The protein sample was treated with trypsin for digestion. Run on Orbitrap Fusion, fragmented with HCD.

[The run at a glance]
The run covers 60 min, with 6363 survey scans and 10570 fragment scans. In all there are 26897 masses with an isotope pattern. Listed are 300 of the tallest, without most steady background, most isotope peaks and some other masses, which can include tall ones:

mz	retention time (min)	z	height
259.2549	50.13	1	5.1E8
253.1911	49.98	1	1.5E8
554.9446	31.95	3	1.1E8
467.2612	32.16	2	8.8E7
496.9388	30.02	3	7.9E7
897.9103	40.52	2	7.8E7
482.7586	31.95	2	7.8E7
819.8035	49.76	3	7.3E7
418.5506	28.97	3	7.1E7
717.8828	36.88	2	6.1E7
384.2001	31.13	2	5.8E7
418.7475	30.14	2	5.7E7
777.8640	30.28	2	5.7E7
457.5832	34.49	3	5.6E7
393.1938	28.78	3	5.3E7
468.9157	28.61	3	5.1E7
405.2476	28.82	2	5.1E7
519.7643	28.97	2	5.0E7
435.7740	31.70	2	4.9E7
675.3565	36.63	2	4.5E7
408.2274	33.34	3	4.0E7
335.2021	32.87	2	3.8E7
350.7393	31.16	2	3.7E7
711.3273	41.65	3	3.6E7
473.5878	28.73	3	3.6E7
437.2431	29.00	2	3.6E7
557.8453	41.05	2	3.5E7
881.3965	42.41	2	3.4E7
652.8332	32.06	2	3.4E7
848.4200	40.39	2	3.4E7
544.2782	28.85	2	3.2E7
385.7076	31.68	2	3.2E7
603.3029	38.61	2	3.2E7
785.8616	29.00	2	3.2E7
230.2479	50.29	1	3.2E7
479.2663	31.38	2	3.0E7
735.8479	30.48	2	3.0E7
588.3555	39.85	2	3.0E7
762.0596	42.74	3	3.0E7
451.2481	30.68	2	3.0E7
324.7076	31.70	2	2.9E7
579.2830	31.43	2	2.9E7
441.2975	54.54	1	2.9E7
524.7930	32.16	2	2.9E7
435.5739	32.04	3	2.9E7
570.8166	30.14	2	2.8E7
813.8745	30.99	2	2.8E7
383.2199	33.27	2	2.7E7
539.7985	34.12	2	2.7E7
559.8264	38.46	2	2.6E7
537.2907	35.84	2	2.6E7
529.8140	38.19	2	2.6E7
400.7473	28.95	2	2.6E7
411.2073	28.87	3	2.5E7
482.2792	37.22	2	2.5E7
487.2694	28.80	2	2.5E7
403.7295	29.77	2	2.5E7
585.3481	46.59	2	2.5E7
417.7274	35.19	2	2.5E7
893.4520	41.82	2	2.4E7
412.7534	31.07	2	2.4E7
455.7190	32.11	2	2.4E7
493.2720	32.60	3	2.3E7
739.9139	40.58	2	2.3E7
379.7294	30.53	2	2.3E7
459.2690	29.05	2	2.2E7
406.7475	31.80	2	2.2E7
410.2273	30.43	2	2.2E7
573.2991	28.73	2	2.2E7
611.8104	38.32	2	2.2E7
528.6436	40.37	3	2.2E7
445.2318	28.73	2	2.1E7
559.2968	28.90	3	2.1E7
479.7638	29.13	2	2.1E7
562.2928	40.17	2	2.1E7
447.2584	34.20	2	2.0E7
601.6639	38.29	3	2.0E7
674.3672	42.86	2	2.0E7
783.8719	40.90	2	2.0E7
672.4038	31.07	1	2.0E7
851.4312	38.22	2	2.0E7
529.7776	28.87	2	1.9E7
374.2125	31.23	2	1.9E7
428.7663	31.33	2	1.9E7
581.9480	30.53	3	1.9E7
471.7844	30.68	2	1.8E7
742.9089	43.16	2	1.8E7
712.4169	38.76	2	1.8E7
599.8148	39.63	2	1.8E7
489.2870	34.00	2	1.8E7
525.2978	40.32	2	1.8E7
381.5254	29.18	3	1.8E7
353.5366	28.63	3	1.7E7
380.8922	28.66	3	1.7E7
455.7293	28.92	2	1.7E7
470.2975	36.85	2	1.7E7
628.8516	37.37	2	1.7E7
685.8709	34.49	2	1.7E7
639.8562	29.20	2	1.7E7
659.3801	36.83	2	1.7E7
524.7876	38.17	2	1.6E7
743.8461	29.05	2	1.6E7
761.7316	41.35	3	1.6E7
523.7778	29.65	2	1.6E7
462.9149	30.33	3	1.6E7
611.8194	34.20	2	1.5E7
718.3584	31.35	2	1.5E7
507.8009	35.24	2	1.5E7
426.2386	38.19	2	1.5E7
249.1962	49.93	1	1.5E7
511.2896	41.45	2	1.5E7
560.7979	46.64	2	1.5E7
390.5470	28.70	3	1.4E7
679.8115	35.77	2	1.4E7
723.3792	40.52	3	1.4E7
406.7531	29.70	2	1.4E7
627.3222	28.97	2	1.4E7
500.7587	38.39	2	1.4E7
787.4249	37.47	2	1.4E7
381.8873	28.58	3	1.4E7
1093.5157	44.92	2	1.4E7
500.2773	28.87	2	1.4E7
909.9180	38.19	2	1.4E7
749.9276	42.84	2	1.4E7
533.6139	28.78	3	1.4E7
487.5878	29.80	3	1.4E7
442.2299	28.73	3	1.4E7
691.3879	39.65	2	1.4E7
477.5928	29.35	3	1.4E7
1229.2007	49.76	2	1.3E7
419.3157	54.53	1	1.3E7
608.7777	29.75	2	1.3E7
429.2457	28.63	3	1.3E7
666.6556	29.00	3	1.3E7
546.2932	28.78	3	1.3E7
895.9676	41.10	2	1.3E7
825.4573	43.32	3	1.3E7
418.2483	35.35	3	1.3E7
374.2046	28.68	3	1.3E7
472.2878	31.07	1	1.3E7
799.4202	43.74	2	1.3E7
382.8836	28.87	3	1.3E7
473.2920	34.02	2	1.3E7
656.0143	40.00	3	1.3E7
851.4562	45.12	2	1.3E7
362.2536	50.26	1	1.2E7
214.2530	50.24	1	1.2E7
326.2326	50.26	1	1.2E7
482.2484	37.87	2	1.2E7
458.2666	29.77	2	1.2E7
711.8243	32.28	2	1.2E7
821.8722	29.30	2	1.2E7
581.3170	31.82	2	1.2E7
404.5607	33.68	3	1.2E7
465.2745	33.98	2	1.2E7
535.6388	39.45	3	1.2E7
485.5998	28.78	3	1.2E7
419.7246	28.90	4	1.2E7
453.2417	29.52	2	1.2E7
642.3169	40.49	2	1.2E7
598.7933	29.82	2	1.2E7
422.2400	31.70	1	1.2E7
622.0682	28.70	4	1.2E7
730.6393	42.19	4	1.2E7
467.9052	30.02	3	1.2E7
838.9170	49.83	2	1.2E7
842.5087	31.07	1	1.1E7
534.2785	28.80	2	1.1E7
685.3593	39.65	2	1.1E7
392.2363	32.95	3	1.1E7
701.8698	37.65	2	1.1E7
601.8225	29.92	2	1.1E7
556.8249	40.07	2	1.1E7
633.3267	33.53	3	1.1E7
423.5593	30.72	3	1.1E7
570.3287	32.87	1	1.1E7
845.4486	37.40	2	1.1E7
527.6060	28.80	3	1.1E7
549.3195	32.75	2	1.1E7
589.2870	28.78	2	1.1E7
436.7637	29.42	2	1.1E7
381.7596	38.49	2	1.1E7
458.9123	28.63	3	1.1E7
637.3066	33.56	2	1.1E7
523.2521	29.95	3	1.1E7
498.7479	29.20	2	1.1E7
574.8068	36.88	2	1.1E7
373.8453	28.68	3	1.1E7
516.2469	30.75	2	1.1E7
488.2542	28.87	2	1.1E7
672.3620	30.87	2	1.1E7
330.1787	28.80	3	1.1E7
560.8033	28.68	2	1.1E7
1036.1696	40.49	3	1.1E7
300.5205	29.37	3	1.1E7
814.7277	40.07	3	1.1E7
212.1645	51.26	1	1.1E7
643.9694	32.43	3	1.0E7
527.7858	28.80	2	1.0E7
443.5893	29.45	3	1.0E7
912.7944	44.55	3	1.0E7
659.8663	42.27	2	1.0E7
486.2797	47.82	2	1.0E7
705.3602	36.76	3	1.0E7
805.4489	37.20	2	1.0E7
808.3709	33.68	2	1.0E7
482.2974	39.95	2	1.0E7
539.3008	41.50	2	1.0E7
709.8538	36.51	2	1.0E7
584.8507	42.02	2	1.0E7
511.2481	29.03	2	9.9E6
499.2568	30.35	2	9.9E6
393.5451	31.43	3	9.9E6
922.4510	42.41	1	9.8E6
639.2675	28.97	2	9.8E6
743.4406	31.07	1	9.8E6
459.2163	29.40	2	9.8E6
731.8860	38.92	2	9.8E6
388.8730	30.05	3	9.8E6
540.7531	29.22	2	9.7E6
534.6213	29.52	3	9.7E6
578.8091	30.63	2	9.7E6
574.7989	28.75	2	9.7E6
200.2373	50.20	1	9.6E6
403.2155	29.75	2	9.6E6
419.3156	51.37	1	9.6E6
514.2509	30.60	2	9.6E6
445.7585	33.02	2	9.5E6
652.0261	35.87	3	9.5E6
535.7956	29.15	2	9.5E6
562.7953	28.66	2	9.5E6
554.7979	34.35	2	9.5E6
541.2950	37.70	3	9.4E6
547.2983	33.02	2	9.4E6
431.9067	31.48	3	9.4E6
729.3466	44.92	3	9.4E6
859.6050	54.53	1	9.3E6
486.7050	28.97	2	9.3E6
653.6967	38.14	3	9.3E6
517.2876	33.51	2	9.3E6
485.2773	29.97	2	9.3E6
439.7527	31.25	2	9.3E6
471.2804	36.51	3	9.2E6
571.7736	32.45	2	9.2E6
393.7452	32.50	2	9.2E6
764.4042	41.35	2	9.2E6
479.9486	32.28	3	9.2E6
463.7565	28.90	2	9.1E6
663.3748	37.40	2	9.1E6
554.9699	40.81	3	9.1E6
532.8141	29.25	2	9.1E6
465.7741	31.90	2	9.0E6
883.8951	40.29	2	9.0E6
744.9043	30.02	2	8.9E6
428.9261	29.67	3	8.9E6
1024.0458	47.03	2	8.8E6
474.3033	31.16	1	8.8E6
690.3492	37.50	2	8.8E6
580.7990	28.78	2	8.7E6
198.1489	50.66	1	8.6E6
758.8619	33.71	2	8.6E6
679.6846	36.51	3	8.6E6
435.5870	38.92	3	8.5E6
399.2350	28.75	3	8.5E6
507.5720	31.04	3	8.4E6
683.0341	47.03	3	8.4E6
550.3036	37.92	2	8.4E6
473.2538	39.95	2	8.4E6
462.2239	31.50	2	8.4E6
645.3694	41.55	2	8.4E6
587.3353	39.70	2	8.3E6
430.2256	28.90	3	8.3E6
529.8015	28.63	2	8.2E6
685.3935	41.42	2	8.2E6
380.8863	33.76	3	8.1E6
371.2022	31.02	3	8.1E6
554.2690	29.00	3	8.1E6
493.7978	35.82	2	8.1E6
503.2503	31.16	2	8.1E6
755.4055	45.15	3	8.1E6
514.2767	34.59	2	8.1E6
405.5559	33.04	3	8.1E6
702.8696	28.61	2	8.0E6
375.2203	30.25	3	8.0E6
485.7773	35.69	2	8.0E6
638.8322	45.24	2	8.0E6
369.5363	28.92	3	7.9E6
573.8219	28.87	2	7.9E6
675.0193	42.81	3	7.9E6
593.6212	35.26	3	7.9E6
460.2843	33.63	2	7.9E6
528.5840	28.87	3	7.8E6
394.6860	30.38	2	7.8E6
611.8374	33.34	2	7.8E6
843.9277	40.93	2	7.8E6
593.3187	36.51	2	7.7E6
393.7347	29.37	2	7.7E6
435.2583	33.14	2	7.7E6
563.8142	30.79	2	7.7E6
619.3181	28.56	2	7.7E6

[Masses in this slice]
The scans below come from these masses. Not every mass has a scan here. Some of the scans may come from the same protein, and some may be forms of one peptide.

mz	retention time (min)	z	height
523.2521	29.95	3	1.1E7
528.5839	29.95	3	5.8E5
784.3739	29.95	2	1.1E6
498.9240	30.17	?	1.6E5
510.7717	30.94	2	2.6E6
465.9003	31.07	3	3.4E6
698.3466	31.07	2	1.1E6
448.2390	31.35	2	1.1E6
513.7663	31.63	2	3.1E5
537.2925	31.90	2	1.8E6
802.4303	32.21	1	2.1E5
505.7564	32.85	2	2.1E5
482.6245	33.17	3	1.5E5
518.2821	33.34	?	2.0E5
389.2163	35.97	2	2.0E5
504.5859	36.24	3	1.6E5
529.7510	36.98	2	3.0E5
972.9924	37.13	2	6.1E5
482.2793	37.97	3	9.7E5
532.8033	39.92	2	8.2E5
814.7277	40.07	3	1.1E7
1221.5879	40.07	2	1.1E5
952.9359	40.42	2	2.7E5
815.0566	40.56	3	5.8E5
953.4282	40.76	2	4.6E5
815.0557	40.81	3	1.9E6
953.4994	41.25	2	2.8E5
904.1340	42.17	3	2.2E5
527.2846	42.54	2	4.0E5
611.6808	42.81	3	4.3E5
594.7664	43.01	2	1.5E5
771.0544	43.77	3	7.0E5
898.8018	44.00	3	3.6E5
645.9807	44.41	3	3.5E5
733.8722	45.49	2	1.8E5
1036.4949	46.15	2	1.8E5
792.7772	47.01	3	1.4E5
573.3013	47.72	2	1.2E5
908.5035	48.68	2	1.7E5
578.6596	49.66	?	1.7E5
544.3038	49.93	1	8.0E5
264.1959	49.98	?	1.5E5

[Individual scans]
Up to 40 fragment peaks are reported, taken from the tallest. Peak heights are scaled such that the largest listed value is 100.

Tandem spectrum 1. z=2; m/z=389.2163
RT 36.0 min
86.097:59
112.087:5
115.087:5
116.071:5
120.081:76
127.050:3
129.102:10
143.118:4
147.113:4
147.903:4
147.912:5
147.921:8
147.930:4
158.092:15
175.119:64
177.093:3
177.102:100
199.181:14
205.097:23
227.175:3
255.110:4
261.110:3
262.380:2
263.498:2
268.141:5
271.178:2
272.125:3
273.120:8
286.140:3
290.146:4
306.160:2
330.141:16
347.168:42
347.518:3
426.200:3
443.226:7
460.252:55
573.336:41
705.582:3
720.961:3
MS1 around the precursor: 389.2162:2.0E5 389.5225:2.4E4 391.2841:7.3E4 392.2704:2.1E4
Fragment matches:
86.097 imm. L/I
112.087 imm. R-NH3
120.081 imm. F
158.092 y1-NH3+
175.119 y1+
177.102 a2+
199.181 int(LL-CO)
205.097 b2+
227.175 int(LL)
273.120 y2-NH3+
286.140 int(LGD)
290.146 y2+
330.141 y3-NH3+
347.168 y3+
443.226 y4-NH3+
460.252 y4+
573.336 y5+
Sequence: GFLLGDR
Reliability: probable
Alternatives: none

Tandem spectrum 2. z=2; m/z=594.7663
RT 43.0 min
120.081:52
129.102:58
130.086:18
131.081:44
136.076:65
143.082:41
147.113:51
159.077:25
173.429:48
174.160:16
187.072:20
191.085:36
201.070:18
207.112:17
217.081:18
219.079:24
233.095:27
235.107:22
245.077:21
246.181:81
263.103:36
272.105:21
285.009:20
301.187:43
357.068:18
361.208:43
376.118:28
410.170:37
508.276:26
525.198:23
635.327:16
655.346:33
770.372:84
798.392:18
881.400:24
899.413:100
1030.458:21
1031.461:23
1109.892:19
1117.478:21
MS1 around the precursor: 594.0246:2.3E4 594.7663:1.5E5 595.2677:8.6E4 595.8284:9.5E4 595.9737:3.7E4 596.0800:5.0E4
Fragment matches:
120.081 imm. F
129.102 y1-H2O+
130.086 y1-NH3+
131.081 a2+
147.113 y1+
159.077 b2+
191.085 int(SM-CO)
201.070 int(SM-H2O)
217.081 int(ED-CO)
219.079 int(SM)
235.107 int(DF-CO)
245.077 int(ED)
246.181 y2+
263.103 int(DF)
272.105 b3-H2O+
361.208 y3+
376.118 int(MED)
410.170 int(DFF)
508.276 y4+
525.198 int(DFFD)
655.346 y5+
770.372 y6+
881.400 y7-H2O+
899.413 y7+
1030.458 y8+
1031.461 y8+ iso1
1117.478 y9+
Sequence: ASMEDFFDVK
Reliability: secure
Alternatives: none

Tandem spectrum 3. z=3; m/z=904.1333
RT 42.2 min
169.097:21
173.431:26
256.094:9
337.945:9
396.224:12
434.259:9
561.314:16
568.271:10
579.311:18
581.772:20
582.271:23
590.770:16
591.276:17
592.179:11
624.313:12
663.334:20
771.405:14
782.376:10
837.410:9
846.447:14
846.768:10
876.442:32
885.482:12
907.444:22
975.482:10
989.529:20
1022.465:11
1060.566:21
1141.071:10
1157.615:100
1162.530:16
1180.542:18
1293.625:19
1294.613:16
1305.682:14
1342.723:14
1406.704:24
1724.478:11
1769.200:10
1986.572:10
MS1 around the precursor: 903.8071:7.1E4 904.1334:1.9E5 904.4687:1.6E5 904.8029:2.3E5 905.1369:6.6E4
Fragment matches:
169.097 int(PA)
396.224 int(PAIN)
434.259 y4+
561.314 b4+
579.311 y11++
581.772 b10-H2O++
582.271 b10-H2O++ iso1
590.770 b10++
591.276 b10++ iso1
663.334 y6+
876.442 y8+
989.529 y9+
1060.566 y10+
1157.615 y11+
1162.530 b10-H2O+
1180.542 b10+
1293.625 b11+
1406.704 b12+
Sequence: RLYQM(ox)QESGALLFPAINVNDSVTK
Reliability: probable
Alternatives: none

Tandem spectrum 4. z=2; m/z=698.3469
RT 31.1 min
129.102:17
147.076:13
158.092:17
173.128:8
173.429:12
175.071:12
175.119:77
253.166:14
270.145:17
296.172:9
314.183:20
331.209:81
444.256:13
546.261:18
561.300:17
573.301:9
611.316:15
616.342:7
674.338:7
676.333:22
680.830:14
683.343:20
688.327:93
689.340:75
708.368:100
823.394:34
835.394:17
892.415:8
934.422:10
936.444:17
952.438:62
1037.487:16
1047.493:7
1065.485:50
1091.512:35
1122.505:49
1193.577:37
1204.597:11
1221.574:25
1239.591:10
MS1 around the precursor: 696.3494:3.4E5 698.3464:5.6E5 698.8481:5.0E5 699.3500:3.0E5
Fragment matches:
147.076 a2+
158.092 y1-NH3+
175.071 b2+
175.119 y1+
270.145 b3-H2O+
314.183 y3-NH3+
331.209 y3+
444.256 b4+
546.261 y9-NH3++
561.300 y5+
573.301 b5+
611.316 y10++
688.327 b6+
689.340 precursor-H2O++
708.368 y6+
823.394 y7+
835.394 b7+
934.422 y8-H2O+
936.444 b8+
952.438 y8+
1037.487 a9+
1065.485 b9+
1091.512 y9-NH3+
1122.505 b10+
1193.577 a11+
1204.597 y10-NH3+
1221.574 b11+
Sequence: SSLREDFTEGVR
Reliability: secure
Alternatives: none

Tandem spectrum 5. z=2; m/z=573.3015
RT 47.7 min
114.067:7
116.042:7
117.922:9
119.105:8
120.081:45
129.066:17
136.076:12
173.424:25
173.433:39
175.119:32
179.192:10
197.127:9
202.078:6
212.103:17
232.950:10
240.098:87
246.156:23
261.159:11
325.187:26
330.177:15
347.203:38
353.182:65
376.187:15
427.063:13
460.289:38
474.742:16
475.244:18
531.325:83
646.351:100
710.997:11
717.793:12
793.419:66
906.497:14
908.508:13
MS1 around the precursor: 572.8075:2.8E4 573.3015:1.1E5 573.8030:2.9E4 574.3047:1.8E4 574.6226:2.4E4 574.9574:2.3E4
Fragment matches:
120.081 imm. F
175.119 y1+
212.103 a2+
240.098 b2+
246.156 y2+
261.159 int(LF)
325.187 a3+
330.177 y3-NH3+
347.203 y3+
353.182 b3+
376.187 int(LFD)
460.289 y4+
531.325 y5+
646.351 y6+
793.419 y7+
906.497 y8+
Sequence: (pyro)-QQLFDALTAR
Reliability: secure
Alternatives: none

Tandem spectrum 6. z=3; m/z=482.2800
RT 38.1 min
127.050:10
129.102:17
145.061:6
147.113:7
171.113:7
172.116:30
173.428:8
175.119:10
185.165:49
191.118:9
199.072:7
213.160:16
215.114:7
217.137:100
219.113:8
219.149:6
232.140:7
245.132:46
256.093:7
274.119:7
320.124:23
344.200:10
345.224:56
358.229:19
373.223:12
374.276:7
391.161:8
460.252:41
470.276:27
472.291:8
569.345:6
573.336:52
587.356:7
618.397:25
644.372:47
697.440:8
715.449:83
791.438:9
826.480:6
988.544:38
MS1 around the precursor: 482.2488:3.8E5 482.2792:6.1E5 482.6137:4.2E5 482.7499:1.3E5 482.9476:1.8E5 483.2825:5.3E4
Fragment matches:
129.102 y1-H2O+
147.113 y1+
217.137 a2+
245.132 b2+
344.200 b3+
358.229 y6++
373.223 int(PFK)
374.276 y3+
470.276 int(PPFK)
472.291 int(PFKV)
569.345 int(PPFKV)
618.397 y5+
715.449 y6+
826.480 y7-H2O+
988.544 y9+
Sequence: MLVIGSEPPFKVK
Reliability: secure
Alternatives: none
Likely interfering peptide: GDFAIDIGR/2 at m/z 482.25, with y1+ 175.119, y2+ 232.140, b3+ 320.124, y3+ 345.224, b4+ 391.161, y4+ 460.252, y5+ 573.336, y6+ 644.372, y7+ 791.438

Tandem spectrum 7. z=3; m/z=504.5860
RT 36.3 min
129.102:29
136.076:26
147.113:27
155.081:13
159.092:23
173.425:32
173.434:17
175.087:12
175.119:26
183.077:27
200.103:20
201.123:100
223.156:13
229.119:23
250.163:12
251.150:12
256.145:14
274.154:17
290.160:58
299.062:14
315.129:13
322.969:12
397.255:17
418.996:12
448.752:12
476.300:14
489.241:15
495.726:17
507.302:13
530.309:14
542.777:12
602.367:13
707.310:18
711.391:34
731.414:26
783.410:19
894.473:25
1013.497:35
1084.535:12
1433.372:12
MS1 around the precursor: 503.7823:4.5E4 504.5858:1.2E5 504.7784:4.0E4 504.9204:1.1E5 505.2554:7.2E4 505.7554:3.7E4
Fragment matches:
129.102 y1-H2O+
147.113 y1+
159.092 imm. W
183.077 b2-NH3+
200.103 b2+
315.129 b3+
397.255 y3+
507.302 y4-H2O+
711.391 y5+
1013.497 y8+
1084.535 y9+
Sequence: AQDLAGNMWQHLK
Reliability: secure
Alternatives: none

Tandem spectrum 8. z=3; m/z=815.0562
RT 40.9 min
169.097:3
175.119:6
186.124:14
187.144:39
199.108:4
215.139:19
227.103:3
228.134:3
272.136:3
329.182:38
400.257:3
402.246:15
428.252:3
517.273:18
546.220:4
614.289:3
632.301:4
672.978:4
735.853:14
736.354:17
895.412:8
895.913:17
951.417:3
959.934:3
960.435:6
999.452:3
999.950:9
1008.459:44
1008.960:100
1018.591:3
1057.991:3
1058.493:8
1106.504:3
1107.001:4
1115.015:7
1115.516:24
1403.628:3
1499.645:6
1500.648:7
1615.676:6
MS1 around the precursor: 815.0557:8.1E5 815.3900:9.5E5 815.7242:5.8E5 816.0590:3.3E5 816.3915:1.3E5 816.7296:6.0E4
Fragment matches:
175.119 y1+
187.144 a2+
199.108 int(PE-CO)
215.139 b2+
227.103 int(PE)
228.134 int(IN)
272.136 y2-NH3+
329.182 b3+
400.257 a4+
402.246 y3+
428.252 b4+
517.273 y4+
546.220 int(PEGFD)
614.289 y5-H2O+
632.301 y5+
735.853 y11++
736.354 y11++ iso1
895.412 y14++
895.913 y14++ iso1
951.417 y15-NH3++
959.934 y15++
960.435 y15++ iso1
999.452 y16-H2O++
999.950 y16-NH3++
1008.459 y16++
1008.960 y16++ iso1
1057.991 y17++
1106.504 y18-NH3++
1107.001 y18-NH3++ iso1
1115.015 y18++
Sequence: TINVPEGFDYELYNRN(deam)DINR
Reliability: probable
Alternatives: none

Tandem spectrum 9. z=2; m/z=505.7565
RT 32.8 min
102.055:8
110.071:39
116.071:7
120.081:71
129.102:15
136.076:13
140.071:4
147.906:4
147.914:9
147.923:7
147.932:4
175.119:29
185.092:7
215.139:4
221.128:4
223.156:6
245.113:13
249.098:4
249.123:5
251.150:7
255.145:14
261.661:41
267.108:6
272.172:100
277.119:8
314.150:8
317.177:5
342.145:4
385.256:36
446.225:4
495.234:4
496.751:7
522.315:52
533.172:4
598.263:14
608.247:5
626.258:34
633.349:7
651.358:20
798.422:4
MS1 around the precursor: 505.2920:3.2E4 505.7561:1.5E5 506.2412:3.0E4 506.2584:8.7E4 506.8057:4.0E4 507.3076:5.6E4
Fragment matches:
102.055 imm. E
110.071 imm. H
120.081 imm. F
175.119 y1+
185.092 a2+
221.128 int(TF-CO)
223.156 int(HI-CO)
249.098 int(EH-H2O)
249.123 int(TF)
251.150 int(HI)
255.145 y2-NH3+
261.661 y4++
267.108 int(EH)
272.172 y2+
277.119 int(FE)
317.177 y5-H2O++
342.145 b3-H2O+
385.256 y3+
496.751 precursor-H2O++
522.315 y4+
598.263 a5+
608.247 b5-H2O+
626.258 b5+
633.349 y5-H2O+
651.358 y5+
798.422 y6+
Sequence: (pyro)-QTFEHIPR
Reliability: secure
Alternatives: none

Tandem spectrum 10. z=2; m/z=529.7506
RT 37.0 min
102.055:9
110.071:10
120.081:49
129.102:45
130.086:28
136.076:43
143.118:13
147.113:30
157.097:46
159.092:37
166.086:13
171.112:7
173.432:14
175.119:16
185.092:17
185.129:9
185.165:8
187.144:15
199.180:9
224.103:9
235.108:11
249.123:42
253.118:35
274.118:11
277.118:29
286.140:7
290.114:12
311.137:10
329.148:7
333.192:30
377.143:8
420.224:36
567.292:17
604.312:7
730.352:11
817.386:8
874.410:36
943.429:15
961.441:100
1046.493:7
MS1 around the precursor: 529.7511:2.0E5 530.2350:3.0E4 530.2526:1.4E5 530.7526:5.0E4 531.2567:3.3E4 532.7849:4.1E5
Fragment matches:
120.081 imm. F
129.102 y1-H2O+
130.086 y1-NH3+
136.076 imm. Y
147.113 y1+
157.097 a2+
159.092 imm. W
185.092 b2+
224.103 b3-H2O+
235.108 int(FS)
274.118 int(SW)
311.137 b4-H2O+
329.148 b4+
333.192 y2+
420.224 y3+
567.292 y4+
730.352 y5+
817.386 y6+
874.410 y7+
943.429 y8-H2O+
961.441 y8+
Sequence: PSGSYFSWK
Reliability: secure
Alternatives: none

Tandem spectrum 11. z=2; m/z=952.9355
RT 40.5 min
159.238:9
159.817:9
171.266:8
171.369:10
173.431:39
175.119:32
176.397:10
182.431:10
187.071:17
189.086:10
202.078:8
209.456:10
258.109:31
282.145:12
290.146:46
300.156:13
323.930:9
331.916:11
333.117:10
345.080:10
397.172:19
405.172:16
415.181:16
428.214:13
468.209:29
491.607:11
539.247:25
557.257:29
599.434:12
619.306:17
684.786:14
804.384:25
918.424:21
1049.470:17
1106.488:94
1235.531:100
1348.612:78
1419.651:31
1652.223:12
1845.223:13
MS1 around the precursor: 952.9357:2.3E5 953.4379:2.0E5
Fragment matches:
175.119 y1+
187.071 b2+
258.109 int(DAA)
282.145 b3-H2O+
290.146 y2+
300.156 b3+
397.172 b4-H2O+
405.172 y3+
415.181 b4+
468.209 b5-H2O+
539.247 b6-H2O+
557.257 b6+
619.306 y5+
804.384 y7+
918.424 y8+
1049.470 y9+
1106.488 y10+
1235.531 y11+
1348.612 y12+
1419.651 y13+
Sequence: DALDAAIEGMNGQTLDDR
Reliability: secure
Alternatives: none

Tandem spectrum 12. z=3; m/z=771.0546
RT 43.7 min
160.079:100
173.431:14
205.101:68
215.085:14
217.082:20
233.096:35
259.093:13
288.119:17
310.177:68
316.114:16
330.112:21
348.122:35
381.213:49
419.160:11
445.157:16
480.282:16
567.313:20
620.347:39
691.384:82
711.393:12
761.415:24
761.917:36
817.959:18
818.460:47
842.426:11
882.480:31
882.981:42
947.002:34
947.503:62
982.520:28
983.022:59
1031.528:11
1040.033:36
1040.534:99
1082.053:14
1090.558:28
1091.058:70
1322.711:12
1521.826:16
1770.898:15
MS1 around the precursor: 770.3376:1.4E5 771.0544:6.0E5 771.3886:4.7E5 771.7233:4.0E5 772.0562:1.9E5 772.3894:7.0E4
Fragment matches:
205.101 a2+
215.085 b2-H2O+
217.082 int(TD)
233.096 b2+
259.093 int(EE)
288.119 int(TDA)
310.177 y2+
316.114 int(DAE)
330.112 b3-H2O+
348.122 b3+
381.213 y3+
419.160 b4+
445.157 int(DAEE)
480.282 y4+
567.313 y5+
761.415 y13++
761.917 y13++ iso1
817.959 y14++
882.480 y15++
882.981 y15++ iso1
947.002 y16++
947.503 y16++ iso1
982.520 y17++
983.022 y17++ iso1
1031.528 y18-NH3++
1040.033 y18++
1082.053 y19-NH3++
1090.558 y19++
1091.058 y19++ iso1
1521.826 y13+
Sequence: MTDAEELTVEERNLLSVAYK
Reliability: secure
Alternatives: none

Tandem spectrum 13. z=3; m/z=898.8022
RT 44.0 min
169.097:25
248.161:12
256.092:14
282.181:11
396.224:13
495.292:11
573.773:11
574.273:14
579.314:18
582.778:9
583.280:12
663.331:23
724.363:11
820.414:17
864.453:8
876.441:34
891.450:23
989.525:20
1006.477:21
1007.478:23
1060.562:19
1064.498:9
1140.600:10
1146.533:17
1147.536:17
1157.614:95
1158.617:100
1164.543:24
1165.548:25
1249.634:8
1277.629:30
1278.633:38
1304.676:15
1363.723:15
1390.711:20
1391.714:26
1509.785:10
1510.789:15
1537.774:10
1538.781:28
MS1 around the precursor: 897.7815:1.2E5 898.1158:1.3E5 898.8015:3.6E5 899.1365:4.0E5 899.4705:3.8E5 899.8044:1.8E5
Compared with scan 3, this peptide measures about 15.99 Da lighter. The peaks in common include that scan's y6+, y8+, y9+, y10+, y11+ and y11++. Moved by the same mass, divided by the ion's charge: that scan's b10+ to 1164.543, b10++ to 582.778, b11+ to 1277.629, b12+ to 1390.711.
Fragment matches:
169.097 int(PA)
248.161 y2+
282.181 int(PAI)
396.224 int(PAIN)
495.292 int(PAINV)
573.773 b10-H2O++
574.273 b10-H2O++ iso1
579.314 y11++
582.778 b10++
583.280 b10++ iso1
663.331 y6+
820.414 b6+
876.441 y8+
989.525 y9+
1060.562 y10+
1140.600 y11-NH3+
1146.533 b10-H2O+
1147.536 b10-H2O+ iso1
1157.614 y11+
1158.617 y11+ iso1
1164.543 b10+
1165.548 b10+ iso1
1249.634 a11+
1277.629 b11+
1278.633 b11+ iso1
1304.676 y12+
1390.711 b12+
1391.714 b12+ iso1
1509.785 a13+
1510.789 a13+ iso1
1537.774 b13+
Sequence: RLYQMQESGALLFPAINVNDSVTK
Reliability: probable
Alternatives: none

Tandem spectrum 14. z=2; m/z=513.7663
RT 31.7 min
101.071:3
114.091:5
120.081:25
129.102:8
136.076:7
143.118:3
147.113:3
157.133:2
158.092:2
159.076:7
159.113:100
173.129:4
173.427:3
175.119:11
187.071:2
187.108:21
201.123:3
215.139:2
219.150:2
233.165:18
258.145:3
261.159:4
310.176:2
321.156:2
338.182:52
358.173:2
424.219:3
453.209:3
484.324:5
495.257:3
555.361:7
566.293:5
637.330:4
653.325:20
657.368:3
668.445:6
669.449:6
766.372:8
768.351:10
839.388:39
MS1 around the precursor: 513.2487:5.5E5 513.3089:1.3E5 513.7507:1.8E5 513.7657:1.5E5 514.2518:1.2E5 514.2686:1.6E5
Fragment matches:
120.081 imm. F
129.102 y1-H2O+
136.076 imm. Y
147.113 y1+
233.165 a2+
261.159 b2+
310.176 y2+
424.219 y3+
495.257 y4+
566.293 y5+
637.330 y6+
766.372 y7+
Sequence: FLEAAANYK
Reliability: secure
Alternatives: none

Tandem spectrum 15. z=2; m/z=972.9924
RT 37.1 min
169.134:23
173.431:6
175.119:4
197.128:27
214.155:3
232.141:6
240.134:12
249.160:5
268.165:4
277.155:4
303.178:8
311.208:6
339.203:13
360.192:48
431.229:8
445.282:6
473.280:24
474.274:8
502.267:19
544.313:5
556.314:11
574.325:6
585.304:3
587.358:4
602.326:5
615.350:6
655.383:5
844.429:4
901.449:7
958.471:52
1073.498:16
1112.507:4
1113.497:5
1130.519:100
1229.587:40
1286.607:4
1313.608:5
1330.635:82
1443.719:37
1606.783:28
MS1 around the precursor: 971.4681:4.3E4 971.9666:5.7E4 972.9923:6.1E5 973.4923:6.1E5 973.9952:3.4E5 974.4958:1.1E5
Fragment matches:
169.134 int(PV-CO)
175.119 y1+
197.128 int(PV)
232.141 y2+
240.134 b3+
249.160 int(YI-CO)
268.165 int(APV)
277.155 int(YI)
303.178 y3+
311.208 a4+
339.203 b4+
360.192 int(PVY)
431.229 int(APVY)
473.280 y5+
474.274 a5+
502.267 b5+
574.325 int(PVYIT)
585.304 y6-NH3+
587.358 a6+
602.326 y6+
615.350 b6+
844.429 y8+
901.449 y9+
958.471 y10+
1073.498 y11+
1112.507 y12-H2O+
1113.497 y12-NH3+
1130.519 y12+
1229.587 y13+
1313.608 y14-NH3+
1330.635 y14+
1443.719 y15+
1606.783 y16+
Sequence: AAPVYITVGDGGNQEGLAGR
Reliability: secure
Alternatives: none

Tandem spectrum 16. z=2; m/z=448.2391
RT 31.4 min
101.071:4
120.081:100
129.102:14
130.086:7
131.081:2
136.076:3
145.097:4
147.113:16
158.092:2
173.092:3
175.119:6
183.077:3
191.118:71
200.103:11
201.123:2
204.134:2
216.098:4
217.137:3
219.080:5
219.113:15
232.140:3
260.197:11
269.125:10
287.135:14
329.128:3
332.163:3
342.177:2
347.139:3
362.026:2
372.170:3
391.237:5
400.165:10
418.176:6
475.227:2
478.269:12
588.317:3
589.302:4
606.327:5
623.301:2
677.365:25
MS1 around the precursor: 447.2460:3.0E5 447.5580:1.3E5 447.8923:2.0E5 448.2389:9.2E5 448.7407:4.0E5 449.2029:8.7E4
Fragment matches:
101.071 imm. Q
120.081 imm. F
129.102 y1-H2O+
130.086 y1-NH3+
147.113 y1+
191.118 a2+
200.103 int(AQ)
216.098 int(QS)
219.080 int(SM)
219.113 b2+
260.197 y2+
269.125 int(AQS-H2O)
287.135 int(AQS)
329.128 int(QSM-H2O)
332.163 int(SMI)
347.139 int(QSM)
391.237 y3+
418.176 int(AQSM)
478.269 y4+
588.317 y5-H2O+
589.302 y5-NH3+
606.327 y5+
677.365 y6+
Sequence: AFAQSMIK
Reliability: secure
Alternatives: none

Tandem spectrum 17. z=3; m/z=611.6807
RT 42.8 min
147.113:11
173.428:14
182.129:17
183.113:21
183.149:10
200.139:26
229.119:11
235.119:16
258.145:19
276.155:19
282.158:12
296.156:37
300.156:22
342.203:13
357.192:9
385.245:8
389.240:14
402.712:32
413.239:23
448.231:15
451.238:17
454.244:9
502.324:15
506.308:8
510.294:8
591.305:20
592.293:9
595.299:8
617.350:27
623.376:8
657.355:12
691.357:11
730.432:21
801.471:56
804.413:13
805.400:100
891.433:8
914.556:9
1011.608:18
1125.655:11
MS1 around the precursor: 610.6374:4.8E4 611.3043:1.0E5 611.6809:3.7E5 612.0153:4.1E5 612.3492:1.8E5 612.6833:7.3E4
Fragment matches:
147.113 y1+
200.139 a2+
229.119 int(ID)
235.119 int(PH)
258.145 y2-H2O+
276.155 y2+
296.156 b5-H2O++
300.156 int(AID)
342.203 int(IDL)
357.192 b3-H2O+
389.240 y3+
402.712 b7-H2O++
413.239 int(LAID)
448.231 int(PHVN)
451.238 b8-H2O++
454.244 b4-H2O+
502.324 y4+
506.308 y9++
510.294 int(PLAID)
591.305 b5-H2O+
592.293 b5-NH3+
617.350 y5+
623.376 int(PLAIDL)
657.355 b12-H2O++
691.357 b6-NH3+
730.432 y6+
801.471 y7+
804.413 b7-H2O+
805.400 b7-NH3+
914.556 y8+
1011.608 y9+
1125.655 y10+
Sequence: QVFPHVNPLAIDLIEK
Reliability: secure
Alternatives: none

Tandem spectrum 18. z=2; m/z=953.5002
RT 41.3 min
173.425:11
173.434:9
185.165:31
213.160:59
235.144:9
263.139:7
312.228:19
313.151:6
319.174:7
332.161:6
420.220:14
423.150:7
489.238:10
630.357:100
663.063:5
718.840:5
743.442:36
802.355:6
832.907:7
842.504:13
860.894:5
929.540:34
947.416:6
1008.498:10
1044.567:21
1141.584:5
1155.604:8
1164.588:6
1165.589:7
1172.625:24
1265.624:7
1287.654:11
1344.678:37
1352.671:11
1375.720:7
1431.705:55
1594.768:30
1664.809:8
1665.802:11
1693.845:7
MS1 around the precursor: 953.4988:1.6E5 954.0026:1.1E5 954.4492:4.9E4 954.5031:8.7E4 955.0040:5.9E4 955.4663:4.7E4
Fragment matches:
185.165 a2+
213.160 b2+
235.144 int(VY-CO)
263.139 int(VY)
312.228 b3+
319.174 y3+
420.220 y4+
423.150 int(YSGD)
630.357 y6+
743.442 y7+
842.504 y8+
929.540 y9+
1044.567 y10+
1155.604 y11-NH3+
1172.625 y11+
1287.654 y12+
1344.678 y13+
1431.705 y14+
1594.768 y15+
1693.845 y16+
Sequence: VLVYSGDQDSVLPLTGSR
Reliability: uncertain
Alternatives: VLVYSGDQDSVIPLTGSR - uncertain

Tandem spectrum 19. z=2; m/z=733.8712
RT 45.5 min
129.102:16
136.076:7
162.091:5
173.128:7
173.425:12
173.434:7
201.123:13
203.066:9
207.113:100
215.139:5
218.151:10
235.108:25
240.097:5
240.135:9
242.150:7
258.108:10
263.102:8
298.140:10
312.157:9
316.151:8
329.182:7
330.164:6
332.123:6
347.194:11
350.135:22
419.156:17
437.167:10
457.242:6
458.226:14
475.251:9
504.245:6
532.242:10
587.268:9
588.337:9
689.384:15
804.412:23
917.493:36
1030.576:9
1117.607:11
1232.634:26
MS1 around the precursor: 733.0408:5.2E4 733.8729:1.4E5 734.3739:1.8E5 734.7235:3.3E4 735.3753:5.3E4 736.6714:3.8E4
Fragment matches:
201.123 y2-NH3+
203.066 int(DS)
207.113 a2+
215.139 int(TL)
218.151 y2+
235.108 b2+
240.097 int(QE-H2O)
242.150 int(LQ)
258.108 int(QE)
263.102 int(FD)
298.140 int(DSL-H2O)
316.151 int(DSL)
329.182 y3-H2O+
330.164 y3-NH3+
332.123 b3-H2O+
347.194 y3+
350.135 b3+
419.156 b4-H2O+
437.167 b4+
457.242 y4-H2O+
458.226 y4-NH3+
475.251 y4+
532.242 b5-H2O+
588.337 y5+
689.384 y6+
804.412 y7+
917.493 y8+
1030.576 y9+
1117.607 y10+
1232.634 y11+
Sequence: SFDSLLDTLQEKA
Reliability: secure
Alternatives: none

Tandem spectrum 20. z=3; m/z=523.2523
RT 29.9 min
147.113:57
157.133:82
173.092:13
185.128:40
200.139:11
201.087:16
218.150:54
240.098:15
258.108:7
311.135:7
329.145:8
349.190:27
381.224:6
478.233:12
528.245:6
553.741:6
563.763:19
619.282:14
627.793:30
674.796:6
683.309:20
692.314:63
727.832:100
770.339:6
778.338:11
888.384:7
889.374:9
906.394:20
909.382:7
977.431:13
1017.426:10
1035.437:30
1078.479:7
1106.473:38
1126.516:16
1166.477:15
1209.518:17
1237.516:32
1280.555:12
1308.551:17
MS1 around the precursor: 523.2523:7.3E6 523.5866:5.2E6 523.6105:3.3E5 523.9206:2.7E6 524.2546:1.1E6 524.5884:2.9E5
Fragment matches:
147.113 y1+
157.133 a2+
173.092 int(AE-CO)
185.128 b2+
200.139 y2-H2O+
201.087 int(AE)
218.150 y2+
240.098 int(EQ-H2O)
258.108 int(EQ)
311.135 int(AEQ-H2O)
329.145 int(AEQ)
349.190 y3+
478.233 y4+
528.245 y8++
563.763 y9++
619.282 y10-NH3++
627.793 y10++
683.309 y11-H2O++
692.314 y11++
727.832 y12++
770.339 y6+
1126.516 y9+
Sequence: LAEQAERYEEMAK
Reliability: secure
Alternatives: none

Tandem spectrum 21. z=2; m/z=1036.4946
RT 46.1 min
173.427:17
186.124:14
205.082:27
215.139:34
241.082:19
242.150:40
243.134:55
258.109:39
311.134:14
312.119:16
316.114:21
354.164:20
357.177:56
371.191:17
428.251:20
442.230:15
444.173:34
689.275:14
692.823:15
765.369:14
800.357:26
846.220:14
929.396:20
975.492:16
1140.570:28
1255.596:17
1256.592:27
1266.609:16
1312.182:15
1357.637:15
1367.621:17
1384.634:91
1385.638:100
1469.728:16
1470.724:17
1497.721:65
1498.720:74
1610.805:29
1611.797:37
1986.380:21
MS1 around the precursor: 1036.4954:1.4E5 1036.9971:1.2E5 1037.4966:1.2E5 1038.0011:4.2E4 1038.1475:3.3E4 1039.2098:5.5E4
Fragment matches:
205.082 y2+
215.139 a2+
242.150 int(LQ)
243.134 b2+
258.109 int(QE)
316.114 y3-H2O+
357.177 b3+
371.191 int(LQE)
442.230 int(LQEA)
444.173 y4-H2O+
692.823 b12++
975.492 b9-H2O+
1140.570 b10+
1255.596 b11+
1256.592 b11+ iso1
1367.621 b12-NH3+
1384.634 b12+
1385.638 b12+ iso1
1469.728 a13+
1470.724 a13+ iso1
1497.721 b13+
1498.720 b13+ iso1
1610.805 b14+
1611.797 b14+ iso1
Sequence: IENVEGLTHFDEILQEAD
Reliability: probable
Alternatives: none

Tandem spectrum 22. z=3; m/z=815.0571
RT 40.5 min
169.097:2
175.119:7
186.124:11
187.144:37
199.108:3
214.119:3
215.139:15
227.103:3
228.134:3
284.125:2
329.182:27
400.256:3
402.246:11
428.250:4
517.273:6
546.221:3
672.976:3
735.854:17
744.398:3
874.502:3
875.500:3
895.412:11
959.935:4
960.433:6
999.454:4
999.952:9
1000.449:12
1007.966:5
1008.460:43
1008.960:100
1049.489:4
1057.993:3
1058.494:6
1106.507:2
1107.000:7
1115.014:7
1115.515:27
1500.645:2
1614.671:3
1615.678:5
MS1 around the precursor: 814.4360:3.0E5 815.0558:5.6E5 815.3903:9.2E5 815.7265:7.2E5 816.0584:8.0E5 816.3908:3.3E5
Same precursor as scan 8 and at about the same time. Shared peaks include scan 8's y3+, y4+, y11++, y14++, y15++, y16++, y17++ and y18++.
Fragment matches:
175.119 y1+
186.124 int(NV-CO)
187.144 a2+
199.108 int(PE-CO)
214.119 int(NV)
215.139 b2+
227.103 int(PE)
228.134 int(IN)
284.125 int(PEG)
329.182 b3+
400.256 a4+
402.246 y3+
428.250 b4+
517.273 y4+
546.221 int(PEGFD)
735.854 y11++
895.412 y14++
959.935 y15++
960.433 y15++ iso1
999.454 y16-H2O++
999.952 y16-NH3++
1000.449 y16-NH3++ iso1
1008.460 y16++
1008.960 y16++ iso1
1049.489 y17-NH3++
1057.993 y17++
1058.494 y17++ iso1
1106.507 y18-NH3++
1115.014 y18++
Sequence: TINVPEGFDYELYNRN(deam)DINR
Reliability: uncertain
Alternatives: TINVPEGFDYELYN(deam)RNDINR - outside chance

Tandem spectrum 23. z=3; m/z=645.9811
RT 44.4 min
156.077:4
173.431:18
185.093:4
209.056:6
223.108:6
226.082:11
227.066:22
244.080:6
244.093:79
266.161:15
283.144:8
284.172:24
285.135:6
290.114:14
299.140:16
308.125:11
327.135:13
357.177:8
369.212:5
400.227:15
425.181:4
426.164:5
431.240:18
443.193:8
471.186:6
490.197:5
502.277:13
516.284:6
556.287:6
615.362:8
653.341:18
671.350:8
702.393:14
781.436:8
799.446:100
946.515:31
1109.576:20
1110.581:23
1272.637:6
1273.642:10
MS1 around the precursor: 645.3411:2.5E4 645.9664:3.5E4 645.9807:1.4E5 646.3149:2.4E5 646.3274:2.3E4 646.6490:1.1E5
Fragment matches:
185.093 int(PS)
226.082 b2-H2O+
227.066 b2-NH3+
244.093 b2+
266.161 y2-H2O+
284.172 y2+
285.135 int(FH)
290.114 int(GSY-H2O)
299.140 int(YY-CO)
308.125 int(GSY)
327.135 int(YY)
357.177 b3+
369.212 int(PSLA)
400.227 y7++
431.240 y3+
471.186 int(GSYY)
490.197 int(YYY)
502.277 y4+
516.284 int(PSLAF)
615.362 y5+
653.341 int(PSLAFH)
702.393 y6+
781.436 y7-H2O+
799.446 y7+
946.515 y8+
1109.576 y9+
1110.581 y9+ iso1
1272.637 y10+
Sequence: DQIGSYYYFPSLAFHK
Reliability: probable
Alternatives: none

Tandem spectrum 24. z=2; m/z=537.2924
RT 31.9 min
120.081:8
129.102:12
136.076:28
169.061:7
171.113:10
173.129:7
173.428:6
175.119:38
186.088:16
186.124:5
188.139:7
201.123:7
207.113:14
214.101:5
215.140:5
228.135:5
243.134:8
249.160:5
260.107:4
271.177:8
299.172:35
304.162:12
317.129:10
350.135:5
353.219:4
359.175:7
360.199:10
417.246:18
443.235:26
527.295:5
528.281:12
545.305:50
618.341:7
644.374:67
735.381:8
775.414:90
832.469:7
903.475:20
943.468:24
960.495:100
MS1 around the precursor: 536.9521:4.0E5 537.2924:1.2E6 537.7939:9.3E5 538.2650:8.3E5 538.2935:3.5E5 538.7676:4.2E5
Fragment matches:
171.113 b2+
175.119 y1+
186.088 int(GQ)
215.140 int(IE-CO)
228.135 int(VQ)
243.134 int(IE)
260.107 int(QM)
271.177 a3+
299.172 b3+
304.162 y2+
317.129 int(GQM)
359.175 int(QMV)
417.246 y3+
443.235 y7-H2O++
527.295 y4-H2O+
545.305 y4+
644.374 y5+
775.414 y6+
903.475 y7+
943.468 y8-NH3+
960.495 y8+
Sequence: IGQMVQIER
Reliability: secure
Alternatives: none

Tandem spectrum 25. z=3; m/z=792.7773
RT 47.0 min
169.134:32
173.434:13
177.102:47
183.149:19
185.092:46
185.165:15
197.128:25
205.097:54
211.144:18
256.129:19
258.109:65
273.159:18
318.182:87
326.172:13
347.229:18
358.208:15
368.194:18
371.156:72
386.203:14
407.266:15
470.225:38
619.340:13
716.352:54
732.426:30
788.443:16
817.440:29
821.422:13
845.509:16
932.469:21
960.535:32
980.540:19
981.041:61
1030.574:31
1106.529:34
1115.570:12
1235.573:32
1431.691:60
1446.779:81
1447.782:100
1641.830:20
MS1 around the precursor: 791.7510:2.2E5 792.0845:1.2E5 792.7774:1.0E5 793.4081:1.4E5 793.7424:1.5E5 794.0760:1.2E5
Fragment matches:
177.102 a2+
205.097 b2+
318.182 b3+
347.229 y3+
386.203 int(INSA)
619.340 y6+
732.426 y7+
845.509 y8+
960.535 y9+
980.540 y19++
1446.779 y13+
1447.782 y13+ iso1
Sequence: GFLVGGASLKPEFIDIINSATVK
Reliability: probable
Alternatives: none

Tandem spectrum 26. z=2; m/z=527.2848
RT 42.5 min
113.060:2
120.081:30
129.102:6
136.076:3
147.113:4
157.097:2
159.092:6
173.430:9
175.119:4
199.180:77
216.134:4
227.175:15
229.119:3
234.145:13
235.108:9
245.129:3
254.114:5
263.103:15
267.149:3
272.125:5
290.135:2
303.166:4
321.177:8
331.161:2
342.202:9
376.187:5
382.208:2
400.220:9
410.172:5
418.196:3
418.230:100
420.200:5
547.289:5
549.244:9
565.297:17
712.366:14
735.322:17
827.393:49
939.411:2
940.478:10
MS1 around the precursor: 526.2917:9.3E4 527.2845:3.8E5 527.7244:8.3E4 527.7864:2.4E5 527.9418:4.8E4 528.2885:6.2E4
Fragment matches:
120.081 imm. F
129.102 y1-H2O+
147.113 y1+
199.180 a2+
216.134 y2-H2O+
227.175 b2+
229.119 int(LD)
234.145 y2+
235.108 int(DF-CO)
245.129 int(FP)
254.114 int(PSS-H2O)
263.103 int(DF)
272.125 int(PSS)
303.166 y3-H2O+
321.177 y3+
342.202 b3+
376.187 int(LDF)
400.220 y4-H2O+
410.172 int(DFF)
418.230 y4+
547.289 y5-H2O+
565.297 y5+
712.366 y6+
827.393 y7+
940.478 y8+
Sequence: LLDFFPSSK
Reliability: secure
Alternatives: none

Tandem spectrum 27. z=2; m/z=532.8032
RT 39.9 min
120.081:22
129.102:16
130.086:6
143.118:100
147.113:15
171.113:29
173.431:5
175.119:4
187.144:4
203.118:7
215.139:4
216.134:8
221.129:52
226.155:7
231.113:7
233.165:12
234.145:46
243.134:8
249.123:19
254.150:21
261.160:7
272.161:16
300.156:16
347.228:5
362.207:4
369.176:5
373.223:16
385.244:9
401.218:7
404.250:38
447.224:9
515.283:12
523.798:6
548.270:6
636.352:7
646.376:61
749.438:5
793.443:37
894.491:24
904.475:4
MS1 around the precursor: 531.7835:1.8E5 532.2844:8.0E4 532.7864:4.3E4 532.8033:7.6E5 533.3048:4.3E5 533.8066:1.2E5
Fragment matches:
120.081 imm. F
129.102 y1-H2O+
130.086 y1-NH3+
143.118 a2+
147.113 y1+
171.113 b2+
187.144 int(LT-CO)
215.139 int(LT)
216.134 y2-H2O+
221.129 int(TF-CO)
231.113 int(TF-H2O)
233.165 int(FI-CO)
234.145 y2+
243.134 int(IE)
249.123 int(TF)
254.150 b3-H2O+
261.160 int(FI)
272.161 b3+
300.156 int(IEG)
347.228 y3+
362.207 int(LTF)
401.218 b4-H2O+
404.250 y4+
447.224 int(FIEG)
515.283 y5-H2O+
523.798 precursor-H2O++
646.376 y6+
793.443 y7+
894.491 y8+
Sequence: GLTFIEGISK
Reliability: secure
Alternatives: none

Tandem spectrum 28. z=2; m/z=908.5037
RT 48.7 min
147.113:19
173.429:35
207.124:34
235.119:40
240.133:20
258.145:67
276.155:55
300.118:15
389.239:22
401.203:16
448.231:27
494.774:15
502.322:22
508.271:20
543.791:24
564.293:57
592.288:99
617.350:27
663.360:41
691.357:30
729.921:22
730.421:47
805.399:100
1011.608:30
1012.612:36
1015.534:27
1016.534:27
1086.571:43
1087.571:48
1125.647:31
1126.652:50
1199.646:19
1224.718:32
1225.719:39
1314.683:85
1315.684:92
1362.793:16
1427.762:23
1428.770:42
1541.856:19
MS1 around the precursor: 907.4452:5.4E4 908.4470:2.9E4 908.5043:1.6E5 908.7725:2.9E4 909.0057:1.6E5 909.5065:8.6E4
Compared with scan 17, the neutral mass is about 17.03 Da lighter. Shared peaks include scan 17's y1+, y2+, y3+, y4+, y5+, y9+ and y10+.
Fragment matches:
147.113 y1+
207.124 int(PH-CO)
235.119 int(PH)
258.145 y2-H2O+
276.155 y2+
389.239 y3+
448.231 int(PHVN)
502.322 y4+
508.271 b9++
543.791 b10++
564.293 a5+
592.288 b5+
617.350 y5+
663.360 a6+
691.357 b6+
729.921 y13++
805.399 b7+
1011.608 y9+
1012.612 y9+ iso1
1015.534 b9+
1016.534 b9+ iso1
1086.571 b10+
1087.571 b10+ iso1
1125.647 y10+
1199.646 b11+
1224.718 y11+
1225.719 y11+ iso1
1314.683 b12+
1315.684 b12+ iso1
1427.762 b13+
Sequence: (pyro)-QVFPHVNPLAIDLIEK
Reliability: secure
Alternatives: none

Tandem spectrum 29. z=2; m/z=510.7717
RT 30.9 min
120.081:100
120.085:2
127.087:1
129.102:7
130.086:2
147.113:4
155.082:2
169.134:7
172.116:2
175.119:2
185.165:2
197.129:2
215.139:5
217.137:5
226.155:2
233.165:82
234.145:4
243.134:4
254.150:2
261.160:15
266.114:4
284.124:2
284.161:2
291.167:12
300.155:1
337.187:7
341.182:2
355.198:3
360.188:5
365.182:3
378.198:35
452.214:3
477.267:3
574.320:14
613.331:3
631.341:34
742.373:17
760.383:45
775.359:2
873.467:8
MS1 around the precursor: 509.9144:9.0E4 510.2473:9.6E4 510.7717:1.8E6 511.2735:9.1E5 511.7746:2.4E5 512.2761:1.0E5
Fragment matches:
120.081 imm. F
127.087 int(GP-CO)
129.102 y1-H2O+
130.086 y1-NH3+
147.113 y1+
155.082 int(GP)
169.134 int(PV-CO)
197.129 int(PV)
215.139 int(LE-CO)
233.165 a2+
234.145 y2+
243.134 int(LE)
254.150 int(GPV)
261.160 b2+
266.114 int(EGP-H2O)
284.124 int(EGP)
284.161 int(PVS)
291.167 y3+
300.155 int(LEG)
341.182 int(GPVS)
360.188 y4-H2O+
378.198 y4+
477.267 y5+
574.320 y6+
613.331 y7-H2O+
631.341 y7+
742.373 y8-H2O+
760.383 y8+
873.467 y9+
Sequence: FLEGPVSGSK
Reliability: secure
Alternatives: none

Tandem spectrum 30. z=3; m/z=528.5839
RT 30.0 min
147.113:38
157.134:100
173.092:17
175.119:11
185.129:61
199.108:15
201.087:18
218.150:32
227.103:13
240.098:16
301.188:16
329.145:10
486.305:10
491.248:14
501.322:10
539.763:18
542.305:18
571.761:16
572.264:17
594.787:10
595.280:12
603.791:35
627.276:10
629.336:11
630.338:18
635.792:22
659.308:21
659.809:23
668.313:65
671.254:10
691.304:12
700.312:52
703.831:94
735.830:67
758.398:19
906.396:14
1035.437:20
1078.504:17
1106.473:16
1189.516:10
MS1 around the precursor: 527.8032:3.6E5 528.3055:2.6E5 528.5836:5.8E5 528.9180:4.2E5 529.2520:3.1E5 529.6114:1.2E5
Compared with scan 20, this peptide measures about 15.99 Da heavier. The peaks in common include that scan's b2+, y1+ and y2+. Shifted by that mass, divided by the ion's charge: that scan's y9++ to 571.761, y10++ to 635.792, y11++ to 700.312, y12++ to 735.830.
Fragment matches:
147.113 y1+
157.134 a2+
173.092 int(AE-CO)
185.129 b2+
201.087 int(AE)
218.150 y2+
301.188 y3-CH4SO+
329.145 int(AEQ)
539.763 y9-CH4SO++
571.761 y9++
572.264 y9++ iso1
603.791 y10-CH4SO++
627.276 y10-NH3++
635.792 y10++
668.313 y11-CH4SO++
691.304 y11-H2O++
700.312 y11++
703.831 y12-CH4SO++
735.830 y12++
Sequence: LAEQAERYEEM(ox)AK
Reliability: secure
Alternatives: none

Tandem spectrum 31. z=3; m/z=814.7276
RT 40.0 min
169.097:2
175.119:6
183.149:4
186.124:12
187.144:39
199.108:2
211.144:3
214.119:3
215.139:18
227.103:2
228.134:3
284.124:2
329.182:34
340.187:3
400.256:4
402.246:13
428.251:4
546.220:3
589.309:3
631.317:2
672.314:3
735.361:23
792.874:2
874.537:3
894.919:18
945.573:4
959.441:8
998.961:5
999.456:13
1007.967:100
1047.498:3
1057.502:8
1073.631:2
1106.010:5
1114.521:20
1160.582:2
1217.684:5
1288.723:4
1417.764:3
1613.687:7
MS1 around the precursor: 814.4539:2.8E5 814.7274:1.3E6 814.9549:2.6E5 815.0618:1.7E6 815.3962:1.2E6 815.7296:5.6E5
Against scan 8, the neutral mass is about 0.99 Da lighter. Shared peaks include that scan's b2+, b3+, b4+, y1+ and y3+. Moved by the same mass, divided by the ion's charge: that scan's y5+ to 631.317, y11++ to 735.361, y14++ to 894.919, y15++ to 959.441, y16++ to 1007.967.
Fragment matches:
175.119 y1+
186.124 int(NV-CO)
187.144 a2+
199.108 int(PE-CO)
214.119 int(NV)
215.139 b2+
227.103 int(PE)
228.134 int(IN)
284.124 int(PEG)
329.182 b3+
400.256 a4+
402.246 y3+
428.251 b4+
546.220 int(PEGFD)
589.309 y9++
631.317 y5+
735.361 y11++
792.874 y12++
894.919 y14++
959.441 y15++
998.961 y16-H2O++
999.456 y16-NH3++
1007.967 y16++
1047.498 y8-NH3+
1057.502 y17++
1106.010 y18-NH3++
1114.521 y18++
1160.582 y9-NH3+
Sequence: TINVPEGFDYELYNRNDINR
Reliability: secure
Alternatives: none

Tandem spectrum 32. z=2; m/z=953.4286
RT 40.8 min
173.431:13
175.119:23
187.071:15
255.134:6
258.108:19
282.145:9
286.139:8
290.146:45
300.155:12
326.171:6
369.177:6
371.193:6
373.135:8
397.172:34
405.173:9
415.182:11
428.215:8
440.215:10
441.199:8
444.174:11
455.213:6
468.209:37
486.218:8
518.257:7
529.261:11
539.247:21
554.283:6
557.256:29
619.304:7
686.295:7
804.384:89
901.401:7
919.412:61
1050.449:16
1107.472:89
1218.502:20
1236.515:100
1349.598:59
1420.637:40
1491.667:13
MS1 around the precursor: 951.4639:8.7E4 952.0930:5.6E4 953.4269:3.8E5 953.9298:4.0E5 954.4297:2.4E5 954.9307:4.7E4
Compared with scan 11, this peptide measures about 0.99 Da heavier. The peaks in common include scan 11's b3+, b4+, b6+, y1+, y2+, y3+, y5+ and y7+. Moved by the same mass: scan 11's y8+ to 919.412, y9+ to 1050.449, y10+ to 1107.472, y11+ to 1236.515, y12+ to 1349.598.
Fragment matches:
175.119 y1+
187.071 b2+
258.108 int(DAA)
282.145 b3-H2O+
290.146 y2+
300.155 b3+
371.193 int(ALDA)
397.172 b4-H2O+
405.173 y3+
415.182 b4+
468.209 b5-H2O+
486.218 b5+
518.257 y4+
529.261 a6+
539.247 b6-H2O+
557.256 b6+
619.304 y5+
804.384 y7+
901.401 y8-H2O+
919.412 y8+
1050.449 y9+
1107.472 y10+
1218.502 y11-H2O+
1236.515 y11+
1349.598 y12+
1420.637 y13+
1491.667 y14+
Sequence: DALDAAIEGMN(deam)GQTLDDR
Reliability: secure
Alternatives: none

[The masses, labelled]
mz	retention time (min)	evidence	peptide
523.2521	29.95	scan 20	LAEQAERYEEMAK
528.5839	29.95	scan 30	LAEQAERYEEM(ox)AK
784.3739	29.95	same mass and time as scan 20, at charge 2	LAEQAERYEEMAK
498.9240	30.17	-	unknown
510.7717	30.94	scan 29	FLEGPVSGSK
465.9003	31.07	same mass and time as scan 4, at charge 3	SSLREDFTEGVR
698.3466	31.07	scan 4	SSLREDFTEGVR
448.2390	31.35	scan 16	AFAQSMIK
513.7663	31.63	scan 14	FLEAAANYK
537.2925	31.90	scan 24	IGQMVQIER
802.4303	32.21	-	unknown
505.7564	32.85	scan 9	(pyro)-QTFEHIPR
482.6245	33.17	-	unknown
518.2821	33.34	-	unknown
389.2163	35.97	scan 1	GFLLGDR
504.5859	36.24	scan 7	AQDLAGNMWQHLK
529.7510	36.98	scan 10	PSGSYFSWK
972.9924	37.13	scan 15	AAPVYITVGDGGNQEGLAGR
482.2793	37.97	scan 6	MLVIGSEPPFKVK
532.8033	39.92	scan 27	GLTFIEGISK
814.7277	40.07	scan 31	TINVPEGFDYELYNRNDINR
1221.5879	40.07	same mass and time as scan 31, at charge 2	TINVPEGFDYELYNRNDINR
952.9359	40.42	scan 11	DALDAAIEGMNGQTLDDR
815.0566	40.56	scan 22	TINVPEGFDYELYNRN(deam)DINR (site uncertain)
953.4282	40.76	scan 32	DALDAAIEGMN(deam)GQTLDDR
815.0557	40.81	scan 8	TINVPEGFDYELYNRN(deam)DINR
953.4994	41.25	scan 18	VLVYSGDQDSVLPLTGSR (I or L uncertain)
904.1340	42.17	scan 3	RLYQM(ox)QESGALLFPAINVNDSVTK
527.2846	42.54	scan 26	LLDFFPSSK
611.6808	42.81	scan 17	QVFPHVNPLAIDLIEK
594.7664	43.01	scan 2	ASMEDFFDVK
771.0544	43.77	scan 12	MTDAEELTVEERNLLSVAYK
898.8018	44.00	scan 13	RLYQMQESGALLFPAINVNDSVTK
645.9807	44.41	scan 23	DQIGSYYYFPSLAFHK
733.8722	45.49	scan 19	SFDSLLDTLQEKA
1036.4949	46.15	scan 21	IENVEGLTHFDEILQEAD
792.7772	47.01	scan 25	GFLVGGASLKPEFIDIINSATVK
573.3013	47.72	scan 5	(pyro)-QQLFDALTAR
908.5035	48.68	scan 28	(pyro)-QVFPHVNPLAIDLIEK
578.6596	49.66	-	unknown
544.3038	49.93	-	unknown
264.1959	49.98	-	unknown